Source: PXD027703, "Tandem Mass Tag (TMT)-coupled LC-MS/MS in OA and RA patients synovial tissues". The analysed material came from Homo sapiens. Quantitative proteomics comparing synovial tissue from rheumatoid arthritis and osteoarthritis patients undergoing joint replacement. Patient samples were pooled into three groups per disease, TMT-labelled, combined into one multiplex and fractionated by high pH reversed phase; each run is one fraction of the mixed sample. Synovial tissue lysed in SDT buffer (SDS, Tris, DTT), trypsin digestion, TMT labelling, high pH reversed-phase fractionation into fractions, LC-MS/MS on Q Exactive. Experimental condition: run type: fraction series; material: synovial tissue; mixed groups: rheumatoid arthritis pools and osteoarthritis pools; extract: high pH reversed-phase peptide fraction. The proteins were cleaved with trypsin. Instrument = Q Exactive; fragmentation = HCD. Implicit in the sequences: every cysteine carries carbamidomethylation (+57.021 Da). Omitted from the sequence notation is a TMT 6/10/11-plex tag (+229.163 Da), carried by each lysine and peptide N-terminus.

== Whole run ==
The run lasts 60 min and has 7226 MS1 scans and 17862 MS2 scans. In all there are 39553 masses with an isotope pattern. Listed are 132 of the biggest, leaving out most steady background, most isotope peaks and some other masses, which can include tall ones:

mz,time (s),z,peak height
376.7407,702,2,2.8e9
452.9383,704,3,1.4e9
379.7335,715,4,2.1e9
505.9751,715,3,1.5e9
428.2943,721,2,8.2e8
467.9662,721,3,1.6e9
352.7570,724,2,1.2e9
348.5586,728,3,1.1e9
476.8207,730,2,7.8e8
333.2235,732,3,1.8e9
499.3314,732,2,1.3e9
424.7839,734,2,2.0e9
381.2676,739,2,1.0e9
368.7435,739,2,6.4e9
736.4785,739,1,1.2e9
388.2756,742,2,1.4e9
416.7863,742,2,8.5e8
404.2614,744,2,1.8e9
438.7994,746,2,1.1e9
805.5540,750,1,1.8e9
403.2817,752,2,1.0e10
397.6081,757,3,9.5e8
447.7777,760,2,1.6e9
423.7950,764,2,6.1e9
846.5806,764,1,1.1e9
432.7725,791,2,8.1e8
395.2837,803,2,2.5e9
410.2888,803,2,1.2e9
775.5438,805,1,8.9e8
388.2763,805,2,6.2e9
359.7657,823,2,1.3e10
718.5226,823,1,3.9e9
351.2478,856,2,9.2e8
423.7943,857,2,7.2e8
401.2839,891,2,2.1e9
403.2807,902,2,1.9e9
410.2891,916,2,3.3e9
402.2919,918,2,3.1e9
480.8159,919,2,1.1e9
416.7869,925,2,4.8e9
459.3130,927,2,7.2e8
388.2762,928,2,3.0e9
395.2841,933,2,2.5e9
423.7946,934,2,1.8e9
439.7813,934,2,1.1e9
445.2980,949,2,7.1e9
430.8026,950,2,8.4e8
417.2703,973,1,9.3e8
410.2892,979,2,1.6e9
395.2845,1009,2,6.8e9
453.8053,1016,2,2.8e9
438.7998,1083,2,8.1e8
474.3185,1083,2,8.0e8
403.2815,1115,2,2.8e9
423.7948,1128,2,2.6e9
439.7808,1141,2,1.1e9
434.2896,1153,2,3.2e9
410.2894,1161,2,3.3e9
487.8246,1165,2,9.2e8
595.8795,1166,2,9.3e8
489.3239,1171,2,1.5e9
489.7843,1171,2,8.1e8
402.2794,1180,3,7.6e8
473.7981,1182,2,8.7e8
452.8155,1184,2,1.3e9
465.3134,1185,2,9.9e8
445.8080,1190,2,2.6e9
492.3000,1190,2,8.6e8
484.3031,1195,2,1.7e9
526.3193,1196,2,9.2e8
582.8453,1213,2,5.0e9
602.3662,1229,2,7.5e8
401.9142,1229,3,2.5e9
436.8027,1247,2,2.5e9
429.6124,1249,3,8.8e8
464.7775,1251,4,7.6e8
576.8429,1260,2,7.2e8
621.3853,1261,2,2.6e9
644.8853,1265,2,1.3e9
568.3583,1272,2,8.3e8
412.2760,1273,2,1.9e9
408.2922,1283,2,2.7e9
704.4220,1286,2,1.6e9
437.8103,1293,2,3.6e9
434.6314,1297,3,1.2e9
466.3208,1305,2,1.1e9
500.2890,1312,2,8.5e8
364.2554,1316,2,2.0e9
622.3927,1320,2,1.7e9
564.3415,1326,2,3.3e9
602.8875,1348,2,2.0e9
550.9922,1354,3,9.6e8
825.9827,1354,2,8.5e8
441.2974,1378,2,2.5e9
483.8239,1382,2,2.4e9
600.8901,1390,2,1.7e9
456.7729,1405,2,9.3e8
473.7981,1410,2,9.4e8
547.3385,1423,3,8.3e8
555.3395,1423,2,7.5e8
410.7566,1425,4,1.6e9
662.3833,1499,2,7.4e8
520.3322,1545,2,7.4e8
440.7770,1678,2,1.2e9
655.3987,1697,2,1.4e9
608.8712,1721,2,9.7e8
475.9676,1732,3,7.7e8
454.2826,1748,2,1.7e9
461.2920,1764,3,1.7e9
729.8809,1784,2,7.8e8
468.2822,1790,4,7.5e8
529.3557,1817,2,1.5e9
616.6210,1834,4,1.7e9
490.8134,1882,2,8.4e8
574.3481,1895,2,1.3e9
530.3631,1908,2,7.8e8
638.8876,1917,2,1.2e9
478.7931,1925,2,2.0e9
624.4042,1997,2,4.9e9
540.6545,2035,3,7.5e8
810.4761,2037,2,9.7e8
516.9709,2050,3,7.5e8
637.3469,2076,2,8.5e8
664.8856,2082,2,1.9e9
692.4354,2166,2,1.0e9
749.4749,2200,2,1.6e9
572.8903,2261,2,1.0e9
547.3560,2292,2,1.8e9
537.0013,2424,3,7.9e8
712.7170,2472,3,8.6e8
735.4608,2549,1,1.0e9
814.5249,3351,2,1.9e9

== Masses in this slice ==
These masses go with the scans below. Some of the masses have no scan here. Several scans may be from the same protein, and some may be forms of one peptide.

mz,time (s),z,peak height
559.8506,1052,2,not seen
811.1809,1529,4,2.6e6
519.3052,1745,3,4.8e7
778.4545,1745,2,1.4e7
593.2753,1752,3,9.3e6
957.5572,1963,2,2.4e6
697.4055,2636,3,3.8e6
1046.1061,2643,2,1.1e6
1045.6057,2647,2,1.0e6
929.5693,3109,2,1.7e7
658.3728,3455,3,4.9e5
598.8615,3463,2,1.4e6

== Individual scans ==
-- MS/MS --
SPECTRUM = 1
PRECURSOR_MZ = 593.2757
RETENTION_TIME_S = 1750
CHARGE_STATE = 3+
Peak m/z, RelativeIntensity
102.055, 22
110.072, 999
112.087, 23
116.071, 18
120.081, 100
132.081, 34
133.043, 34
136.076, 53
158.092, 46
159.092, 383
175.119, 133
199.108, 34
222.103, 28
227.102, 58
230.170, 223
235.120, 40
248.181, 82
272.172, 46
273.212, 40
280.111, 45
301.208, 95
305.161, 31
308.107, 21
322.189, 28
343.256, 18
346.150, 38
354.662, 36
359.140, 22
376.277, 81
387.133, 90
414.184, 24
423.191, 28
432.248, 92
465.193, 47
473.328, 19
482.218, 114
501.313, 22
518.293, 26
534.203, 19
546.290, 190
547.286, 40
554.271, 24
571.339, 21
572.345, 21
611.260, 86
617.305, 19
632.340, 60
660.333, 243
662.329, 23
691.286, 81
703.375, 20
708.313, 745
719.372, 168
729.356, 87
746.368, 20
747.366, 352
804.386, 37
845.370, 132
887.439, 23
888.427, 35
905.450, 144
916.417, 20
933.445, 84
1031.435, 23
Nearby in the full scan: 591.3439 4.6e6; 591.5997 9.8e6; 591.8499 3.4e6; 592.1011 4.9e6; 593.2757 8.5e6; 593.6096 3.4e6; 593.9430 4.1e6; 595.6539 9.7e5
Proposed peptide: AMNNSWHPECFR - 0.99
Source protein: LIM and senescent cell antigen-like-containing domain protein 1 (LIMS1, P48059) (or a close relative)
Fragment assignments: 102.06 (imm. E); 110.07 (imm. H); 112.09 (imm. R-NH3); 120.08 (imm. F); 133.04 (imm. C(cam)); 158.09 (y1-NH3); 159.09 (imm. W); 175.12 (y1); 199.11 (internal-PE-CO); 227.10 (internal-PE); 230.17 (whole tag); 235.12 (internal-HP); 273.21 (a1); 280.11 (internal-CF-CO); 301.21 (b1); 305.16 (y2-NH3); 308.11 (internal-CF); 322.19 (y2); 346.15 (y5-NH3++); 354.66 (y5++); 387.13 (internal-PEC); 414.18 (y6-H2O++); 423.19 (y6++); 432.25 (b2); 465.19 (y3-NH3); 482.22 (y3); 518.29 (a3); 534.20 (internal-PECF); 546.29 (b3); 611.26 (y4); 632.34 (a4); 660.33 (b4); 691.29 (y5-NH3); 708.31 (y5); 719.37 (a5); 729.36 (b5-H2O); 747.37 (b5); 845.37 (y6); 905.45 (a6); 916.42 (b6-NH3); 933.45 (b6)

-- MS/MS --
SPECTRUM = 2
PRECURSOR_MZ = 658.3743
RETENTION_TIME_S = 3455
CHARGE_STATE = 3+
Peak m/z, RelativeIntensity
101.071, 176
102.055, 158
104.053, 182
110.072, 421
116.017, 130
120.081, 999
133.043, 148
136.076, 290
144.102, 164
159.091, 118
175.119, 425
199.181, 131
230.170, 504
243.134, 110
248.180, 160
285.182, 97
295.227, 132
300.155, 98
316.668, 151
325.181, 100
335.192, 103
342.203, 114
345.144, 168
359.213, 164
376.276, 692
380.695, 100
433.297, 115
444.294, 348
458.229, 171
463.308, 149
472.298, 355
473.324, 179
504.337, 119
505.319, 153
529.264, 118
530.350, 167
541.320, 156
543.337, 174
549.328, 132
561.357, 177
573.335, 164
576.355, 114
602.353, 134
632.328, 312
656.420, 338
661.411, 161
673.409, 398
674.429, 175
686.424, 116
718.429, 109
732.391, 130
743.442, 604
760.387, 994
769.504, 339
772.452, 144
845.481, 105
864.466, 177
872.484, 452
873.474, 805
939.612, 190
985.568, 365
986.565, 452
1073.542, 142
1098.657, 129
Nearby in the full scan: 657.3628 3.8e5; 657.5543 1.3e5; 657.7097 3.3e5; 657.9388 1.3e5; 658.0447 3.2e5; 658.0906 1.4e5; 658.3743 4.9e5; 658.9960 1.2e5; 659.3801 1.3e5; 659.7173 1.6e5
Proposed peptide: ELCQLLLEGLEGVLR with an M+2 precursor - 0.90
Source protein: Gasdermin-D (GSDMD, P57764)
Fragment assignments: 101.07 (imm. Q); 102.06 (imm. E); 133.04 (imm. C(cam)); 175.12 (y1); 230.17 (whole tag); 300.16 (internal-LEG); 359.21 (b1); 444.29 (y4); 472.30 (b2); 541.32 (y10-NH3++); 573.34 (y5); 632.33 (b3); 686.42 (y6); 732.39 (a4); 743.44 (y7); 760.39 (b4); 845.48 (a5); 872.48 (y8); 873.47 (b5); 985.57 (y9); 986.57 (y9 M+1); 1098.66 (y10)

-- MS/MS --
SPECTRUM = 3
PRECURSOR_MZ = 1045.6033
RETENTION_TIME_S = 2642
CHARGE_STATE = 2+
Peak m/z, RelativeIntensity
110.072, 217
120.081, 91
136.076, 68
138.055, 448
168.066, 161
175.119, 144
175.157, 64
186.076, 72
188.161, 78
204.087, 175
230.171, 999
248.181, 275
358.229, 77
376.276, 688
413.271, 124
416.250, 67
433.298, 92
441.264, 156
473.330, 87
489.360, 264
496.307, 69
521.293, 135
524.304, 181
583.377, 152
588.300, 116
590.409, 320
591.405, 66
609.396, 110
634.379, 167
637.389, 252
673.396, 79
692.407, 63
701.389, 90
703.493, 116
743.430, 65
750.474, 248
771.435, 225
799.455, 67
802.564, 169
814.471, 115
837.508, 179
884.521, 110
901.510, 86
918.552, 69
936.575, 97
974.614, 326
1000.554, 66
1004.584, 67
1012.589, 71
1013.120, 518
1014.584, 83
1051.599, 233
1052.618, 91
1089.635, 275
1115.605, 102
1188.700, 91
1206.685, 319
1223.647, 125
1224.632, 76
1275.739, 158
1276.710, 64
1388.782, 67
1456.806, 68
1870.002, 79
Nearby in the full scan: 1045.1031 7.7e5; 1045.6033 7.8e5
Proposed peptide: QYLHLPPEIVPASLQR - 0.90
Source protein: Plectin (PLEC, Q15149)
Fragment assignments: 110.07 (imm. H); 136.08 (imm. Y); 175.12 (y1); 230.17 (whole tag); 358.23 (b1); 521.29 (b2); 634.38 (b3); 771.44 (b4); 884.52 (b5); 1012.59 (y9); 1206.69 (y11)

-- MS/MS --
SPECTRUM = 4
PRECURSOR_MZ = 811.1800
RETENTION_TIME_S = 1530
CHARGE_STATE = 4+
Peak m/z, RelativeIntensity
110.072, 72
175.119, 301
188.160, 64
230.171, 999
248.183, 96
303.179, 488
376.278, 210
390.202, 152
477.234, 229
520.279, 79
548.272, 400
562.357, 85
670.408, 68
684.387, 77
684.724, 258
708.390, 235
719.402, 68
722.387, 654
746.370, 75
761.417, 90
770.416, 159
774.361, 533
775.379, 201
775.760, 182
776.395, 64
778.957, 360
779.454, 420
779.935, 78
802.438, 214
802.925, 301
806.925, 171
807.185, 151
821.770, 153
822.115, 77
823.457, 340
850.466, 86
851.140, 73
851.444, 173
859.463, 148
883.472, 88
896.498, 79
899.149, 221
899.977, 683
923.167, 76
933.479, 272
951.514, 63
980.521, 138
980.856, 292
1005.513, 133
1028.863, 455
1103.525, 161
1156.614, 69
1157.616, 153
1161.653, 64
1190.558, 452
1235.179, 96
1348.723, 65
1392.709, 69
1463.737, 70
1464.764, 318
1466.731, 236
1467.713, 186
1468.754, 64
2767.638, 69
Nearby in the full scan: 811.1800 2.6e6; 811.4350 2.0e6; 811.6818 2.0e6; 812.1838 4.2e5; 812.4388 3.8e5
Proposed peptide: CSAPEPSQKPPGKPCPGLAYEQR - 0.99
Source protein: Properdin (CFP, P27918)
Fragment assignments: 175.12 (y1); 230.17 (whole tag); 303.18 (y2); 390.20 (b1); 477.23 (b2); 520.28 (a3); 548.27 (b3); 670.41 (internal-PSQK); 684.72 (b13+++); 719.40 (y15+++); 722.39 (b9++); 746.37 (a5); 770.42 (b15+++); 774.36 (b5); 802.93 (y12++); 806.93 (precursor-NH3++++); 821.77 (b17+++); 823.46 (y18+++); 851.44 (y13++); 859.46 (b18+++); 896.50 (internal-PEPSQK); 899.98 (y14++); 933.48 (y8); 951.51 (y22+++); 980.52 (b21+++); 980.86 (b21+++ M+1); 1190.56 (y10)

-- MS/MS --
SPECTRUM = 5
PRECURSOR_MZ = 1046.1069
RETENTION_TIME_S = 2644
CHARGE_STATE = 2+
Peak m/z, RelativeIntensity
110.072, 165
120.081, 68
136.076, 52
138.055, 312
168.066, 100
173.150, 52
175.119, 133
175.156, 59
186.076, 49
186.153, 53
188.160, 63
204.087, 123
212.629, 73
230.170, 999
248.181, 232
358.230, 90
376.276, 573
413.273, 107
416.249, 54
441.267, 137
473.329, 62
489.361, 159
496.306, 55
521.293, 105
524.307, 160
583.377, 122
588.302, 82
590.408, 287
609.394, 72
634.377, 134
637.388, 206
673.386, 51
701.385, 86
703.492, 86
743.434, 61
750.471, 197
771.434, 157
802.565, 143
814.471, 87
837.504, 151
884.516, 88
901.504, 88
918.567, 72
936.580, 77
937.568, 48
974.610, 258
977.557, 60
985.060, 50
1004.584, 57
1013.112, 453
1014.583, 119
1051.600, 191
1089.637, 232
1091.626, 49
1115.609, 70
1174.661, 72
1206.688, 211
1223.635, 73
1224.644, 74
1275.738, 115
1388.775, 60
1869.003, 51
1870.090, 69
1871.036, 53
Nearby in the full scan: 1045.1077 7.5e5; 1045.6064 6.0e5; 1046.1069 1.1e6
Proposed peptide: QYLHLPPEIVPASLQR with an M+1 precursor - 0.75
Source protein: Plectin (PLEC, Q15149), if the peptide is right
Fragment assignments: 110.07 (imm. H); 136.08 (imm. Y); 175.12 (y1); 230.17 (whole tag); 358.23 (b1); 521.29 (b2); 634.38 (b3); 771.43 (b4); 884.52 (b5); 1091.63 (y10-H2O); 1206.69 (y11)

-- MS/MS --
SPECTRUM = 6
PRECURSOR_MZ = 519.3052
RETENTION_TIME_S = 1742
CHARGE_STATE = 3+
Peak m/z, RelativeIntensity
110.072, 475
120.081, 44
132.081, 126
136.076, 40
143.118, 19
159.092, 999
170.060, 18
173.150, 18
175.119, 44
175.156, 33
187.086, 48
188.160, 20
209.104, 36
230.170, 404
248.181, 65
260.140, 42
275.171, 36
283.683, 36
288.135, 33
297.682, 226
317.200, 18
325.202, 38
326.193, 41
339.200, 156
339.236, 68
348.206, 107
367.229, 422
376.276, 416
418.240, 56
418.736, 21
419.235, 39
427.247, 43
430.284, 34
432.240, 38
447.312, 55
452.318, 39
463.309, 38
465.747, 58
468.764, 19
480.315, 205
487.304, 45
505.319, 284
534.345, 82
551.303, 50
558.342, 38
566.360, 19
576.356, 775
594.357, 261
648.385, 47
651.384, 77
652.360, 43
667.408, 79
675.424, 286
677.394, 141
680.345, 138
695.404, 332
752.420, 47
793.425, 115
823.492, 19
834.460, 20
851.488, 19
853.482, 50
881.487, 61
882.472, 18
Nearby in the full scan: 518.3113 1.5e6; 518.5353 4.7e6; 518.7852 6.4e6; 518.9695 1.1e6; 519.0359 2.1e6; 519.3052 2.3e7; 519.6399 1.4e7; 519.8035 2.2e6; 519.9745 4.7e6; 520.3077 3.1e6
Proposed peptide: HINTWVAEK - 0.99
Source protein: Serpin B6 (SERPINB6, P35237)
Fragment assignments: 110.07 (imm. H); 159.09 (imm. W); 230.17 (whole tag); 260.14 (internal-TW-CO); 288.14 (internal-TW); 297.68 (b3++); 339.20 (b4-H2O++); 339.24 (a1); 348.21 (b4++); 367.23 (b1); 376.28 (y1); 432.24 (b5-H2O++); 452.32 (a2); 480.32 (b2); 487.30 (y2-H2O); 505.32 (y2); 558.34 (y3-H2O); 566.36 (a3); 576.36 (y3); 594.36 (b3); 667.41 (a4); 675.42 (y4); 677.39 (b4-H2O); 695.40 (b4); 881.49 (b5)
Another precursor seems to contribute: YSAELHVAHWNSAK (4+, m/z 518.53): 447.31 (y2); 534.35 (y3); 551.30 (b3); 648.39 (y4); 680.35 (b4); 793.43 (b5)

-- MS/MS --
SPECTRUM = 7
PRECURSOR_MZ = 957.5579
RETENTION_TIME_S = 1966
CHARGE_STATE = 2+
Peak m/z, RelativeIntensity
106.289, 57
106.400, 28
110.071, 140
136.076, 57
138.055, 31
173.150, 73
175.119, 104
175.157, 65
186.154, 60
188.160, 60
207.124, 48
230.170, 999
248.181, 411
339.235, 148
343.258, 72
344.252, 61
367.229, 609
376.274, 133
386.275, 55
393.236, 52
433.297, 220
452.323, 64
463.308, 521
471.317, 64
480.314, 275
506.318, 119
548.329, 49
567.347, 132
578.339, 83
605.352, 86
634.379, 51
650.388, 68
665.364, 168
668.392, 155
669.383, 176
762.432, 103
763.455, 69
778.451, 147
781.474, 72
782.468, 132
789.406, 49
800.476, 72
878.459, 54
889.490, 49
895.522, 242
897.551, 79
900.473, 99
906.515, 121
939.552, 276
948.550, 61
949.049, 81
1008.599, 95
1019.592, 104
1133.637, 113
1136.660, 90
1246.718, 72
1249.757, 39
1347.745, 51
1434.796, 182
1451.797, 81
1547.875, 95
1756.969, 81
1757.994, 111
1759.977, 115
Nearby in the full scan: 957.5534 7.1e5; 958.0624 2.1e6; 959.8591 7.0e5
Proposed peptide: HISTLNIQLSDSK - 0.99
Source protein: Myosin-11 (MYH11, P35749)
Fragment assignments: 110.07 (imm. H); 230.17 (whole tag); 339.24 (a1); 367.23 (b1); 376.27 (y1); 452.32 (a2); 463.31 (y2); 480.31 (b2); 567.35 (b3); 578.34 (y3); 650.39 (b4-H2O); 665.36 (y4); 668.39 (b4); 763.46 (b5-H2O); 778.45 (y5); 781.47 (b5); 889.49 (y6-NH3); 895.52 (b6); 906.52 (y6); 948.55 (precursor-H2O++); 949.05 (precursor-NH3++); 1008.60 (b7); 1019.59 (y7); 1133.64 (y8); 1136.66 (b8); 1246.72 (y9); 1249.76 (b9); 1347.75 (y10); 1434.80 (y11); 1451.80 (b11); 1547.88 (y12)

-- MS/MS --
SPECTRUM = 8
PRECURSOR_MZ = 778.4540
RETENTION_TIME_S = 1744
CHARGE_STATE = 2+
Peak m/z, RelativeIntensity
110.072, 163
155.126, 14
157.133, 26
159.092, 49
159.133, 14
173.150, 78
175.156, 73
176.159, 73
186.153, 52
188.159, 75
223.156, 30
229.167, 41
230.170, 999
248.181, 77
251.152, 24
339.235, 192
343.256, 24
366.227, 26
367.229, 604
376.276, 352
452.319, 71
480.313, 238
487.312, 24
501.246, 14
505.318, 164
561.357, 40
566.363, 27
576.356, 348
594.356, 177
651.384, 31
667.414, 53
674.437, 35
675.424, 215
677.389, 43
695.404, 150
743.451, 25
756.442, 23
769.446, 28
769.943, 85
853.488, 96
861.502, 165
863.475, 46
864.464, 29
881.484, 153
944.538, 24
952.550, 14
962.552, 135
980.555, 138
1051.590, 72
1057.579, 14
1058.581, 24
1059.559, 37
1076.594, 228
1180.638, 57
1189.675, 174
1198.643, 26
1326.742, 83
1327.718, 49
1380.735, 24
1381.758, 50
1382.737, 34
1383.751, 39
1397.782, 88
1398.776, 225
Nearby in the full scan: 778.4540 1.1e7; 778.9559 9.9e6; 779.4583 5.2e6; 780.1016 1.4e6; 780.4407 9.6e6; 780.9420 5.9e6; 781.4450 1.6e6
Same neutral mass as scan 6, at another charge and at about the same time. Shared peaks include that scan's b2, b3, b4, b5, y1, y2, y3 and y4.
Proposed peptide: HINTWVAEK - 0.99
Source protein: Serpin B6 (SERPINB6, P35237)
Fragment assignments: 110.07 (imm. H); 159.09 (imm. W); 230.17 (whole tag); 339.24 (a1); 367.23 (b1); 376.28 (y1); 452.32 (a2); 480.31 (b2); 487.31 (y2-H2O); 501.25 (internal-NTWV); 505.32 (y2); 566.36 (a3); 576.36 (y3); 594.36 (b3); 667.41 (a4); 675.42 (y4); 677.39 (b4-H2O); 695.40 (b4); 769.45 (precursor-H2O++); 769.94 (precursor-NH3++); 853.49 (a5); 861.50 (y5); 863.48 (b5-H2O); 864.46 (b5-NH3); 881.48 (b5); 944.54 (y6-H2O); 962.55 (y6); 980.56 (b6); 1051.59 (b7); 1058.58 (y7-H2O); 1059.56 (y7-NH3); 1076.59 (y7); 1180.64 (b8); 1189.68 (y8)

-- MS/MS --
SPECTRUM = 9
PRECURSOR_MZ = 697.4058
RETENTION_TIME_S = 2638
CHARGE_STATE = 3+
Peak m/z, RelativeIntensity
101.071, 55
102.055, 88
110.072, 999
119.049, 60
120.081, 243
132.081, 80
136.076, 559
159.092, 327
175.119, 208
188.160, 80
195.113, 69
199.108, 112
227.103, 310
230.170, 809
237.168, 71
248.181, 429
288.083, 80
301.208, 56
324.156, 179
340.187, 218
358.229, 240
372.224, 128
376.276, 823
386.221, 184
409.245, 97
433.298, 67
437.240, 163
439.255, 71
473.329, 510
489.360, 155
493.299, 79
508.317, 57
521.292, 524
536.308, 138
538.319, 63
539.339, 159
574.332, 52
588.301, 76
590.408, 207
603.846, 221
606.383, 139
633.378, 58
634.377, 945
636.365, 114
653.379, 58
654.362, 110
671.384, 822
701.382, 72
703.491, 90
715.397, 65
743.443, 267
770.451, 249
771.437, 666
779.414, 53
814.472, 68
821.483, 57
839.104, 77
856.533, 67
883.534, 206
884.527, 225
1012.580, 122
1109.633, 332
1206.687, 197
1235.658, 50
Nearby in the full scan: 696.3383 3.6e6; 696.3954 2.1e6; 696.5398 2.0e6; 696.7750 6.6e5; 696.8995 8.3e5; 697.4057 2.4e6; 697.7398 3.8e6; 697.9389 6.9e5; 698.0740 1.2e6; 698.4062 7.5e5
The same neutral mass as scan 3, at another charge and at about the same time. The peaks in common include scan 3's b1, b2, b3, b4, b5, y1, y9 and y11.
Proposed peptide: QYLHLPPEIVPASLQR - 0.99
Source protein: Plectin (PLEC, Q15149)
Fragment assignments: 101.07 (imm. Q); 102.06 (imm. E); 110.07 (imm. H); 136.08 (imm. Y); 175.12 (y1); 195.11 (internal-PP); 199.11 (internal-PE-CO); 227.10 (internal-PE); 230.17 (whole tag); 324.16 (internal-PPE); 340.19 (internal-PEI); 358.23 (b1); 386.22 (b4++); 437.24 (internal-LPPE); 439.26 (internal-PEIV); 493.30 (a2); 521.29 (b2); 536.31 (internal-PPEIV); 574.33 (y5); 603.85 (y11++); 606.38 (a3); 634.38 (b3); 653.38 (y6-H2O); 654.36 (y6-NH3); 671.38 (y6); 743.44 (a4); 770.45 (y7); 771.44 (b4); 883.53 (y8); 884.53 (b5); 1012.58 (y9); 1109.63 (y10); 1206.69 (y11)

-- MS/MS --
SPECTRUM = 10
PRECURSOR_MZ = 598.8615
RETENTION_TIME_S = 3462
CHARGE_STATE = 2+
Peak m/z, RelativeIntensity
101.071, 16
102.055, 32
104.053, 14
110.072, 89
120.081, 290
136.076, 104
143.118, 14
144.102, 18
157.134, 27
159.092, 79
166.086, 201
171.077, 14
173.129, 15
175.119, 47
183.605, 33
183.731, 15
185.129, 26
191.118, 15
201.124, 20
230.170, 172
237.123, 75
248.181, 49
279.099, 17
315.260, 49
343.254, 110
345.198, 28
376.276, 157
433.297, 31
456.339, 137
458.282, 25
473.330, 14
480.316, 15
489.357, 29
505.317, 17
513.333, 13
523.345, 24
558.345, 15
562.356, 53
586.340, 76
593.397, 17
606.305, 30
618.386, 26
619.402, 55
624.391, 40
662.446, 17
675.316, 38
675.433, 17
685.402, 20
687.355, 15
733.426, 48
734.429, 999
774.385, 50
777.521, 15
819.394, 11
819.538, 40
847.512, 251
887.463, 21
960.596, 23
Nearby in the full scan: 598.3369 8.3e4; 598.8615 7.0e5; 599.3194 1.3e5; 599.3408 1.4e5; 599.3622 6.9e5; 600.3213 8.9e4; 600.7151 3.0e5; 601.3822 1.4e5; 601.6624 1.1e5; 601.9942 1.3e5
Proposed peptide: ILYDILAF - 0.99
Source protein: DnaJ homolog subfamily C member 10 (DNAJC10, Q8IXB1)
Fragment assignments: 120.08 (imm. F); 136.08 (imm. Y); 157.13 (internal-LA-CO); 166.09 (y1); 185.13 (internal-LA); 230.17 (whole tag); 237.12 (y2); 279.10 (internal-YD); 315.26 (a1); 343.25 (b1); 456.34 (b2); 619.40 (b3); 734.43 (b4); 847.51 (b5); 960.60 (b6)

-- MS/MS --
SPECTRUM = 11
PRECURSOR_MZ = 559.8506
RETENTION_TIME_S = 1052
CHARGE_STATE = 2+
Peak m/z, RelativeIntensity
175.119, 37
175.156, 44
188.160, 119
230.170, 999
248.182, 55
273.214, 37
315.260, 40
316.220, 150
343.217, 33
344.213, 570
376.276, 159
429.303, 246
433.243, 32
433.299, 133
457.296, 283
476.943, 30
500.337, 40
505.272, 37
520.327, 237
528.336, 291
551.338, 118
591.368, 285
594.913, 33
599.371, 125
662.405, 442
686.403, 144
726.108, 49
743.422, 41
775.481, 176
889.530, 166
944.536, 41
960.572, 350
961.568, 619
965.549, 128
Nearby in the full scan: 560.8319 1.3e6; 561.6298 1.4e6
Proposed peptide: NIAASGK - 0.99
Source protein: Glycogen phosphorylase, liver form (PYGL, P06737)
Fragment assignments: 230.17 (whole tag); 316.22 (a1); 344.21 (b1); 376.28 (y1); 429.30 (a2); 433.30 (y2); 457.30 (b2); 500.34 (a3); 520.33 (y3); 528.34 (b3); 551.34 (precursor-NH3++); 591.37 (y4); 599.37 (b4); 662.41 (y5); 686.40 (b5); 743.42 (b6); 775.48 (y6)

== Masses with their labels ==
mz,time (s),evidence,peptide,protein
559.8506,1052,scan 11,NIAASGK,PYGL
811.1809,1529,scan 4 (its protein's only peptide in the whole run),CSAPEPSQKPPGKPCPGLAYEQR,CFP (rests on one peptide)
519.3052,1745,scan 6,HINTWVAEK,SERPINB6
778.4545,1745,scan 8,HINTWVAEK,SERPINB6
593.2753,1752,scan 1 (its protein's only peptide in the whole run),AMNNSWHPECFR,LIMS1 (or a close relative) (rests on one peptide)
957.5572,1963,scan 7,HISTLNIQLSDSK,MYH11
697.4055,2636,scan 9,QYLHLPPEIVPASLQR,PLEC
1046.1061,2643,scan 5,QYLHLPPEIVPASLQR with an M+1 precursor (uncertain),"PLEC, if the peptide is right"
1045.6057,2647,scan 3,QYLHLPPEIVPASLQR,PLEC
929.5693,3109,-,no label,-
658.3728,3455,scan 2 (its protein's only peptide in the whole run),ELCQLLLEGLEGVLR with an M+2 precursor,GSDMD (rests on one peptide)
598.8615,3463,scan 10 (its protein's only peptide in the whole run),ILYDILAF,DNAJC10 (rests on one peptide)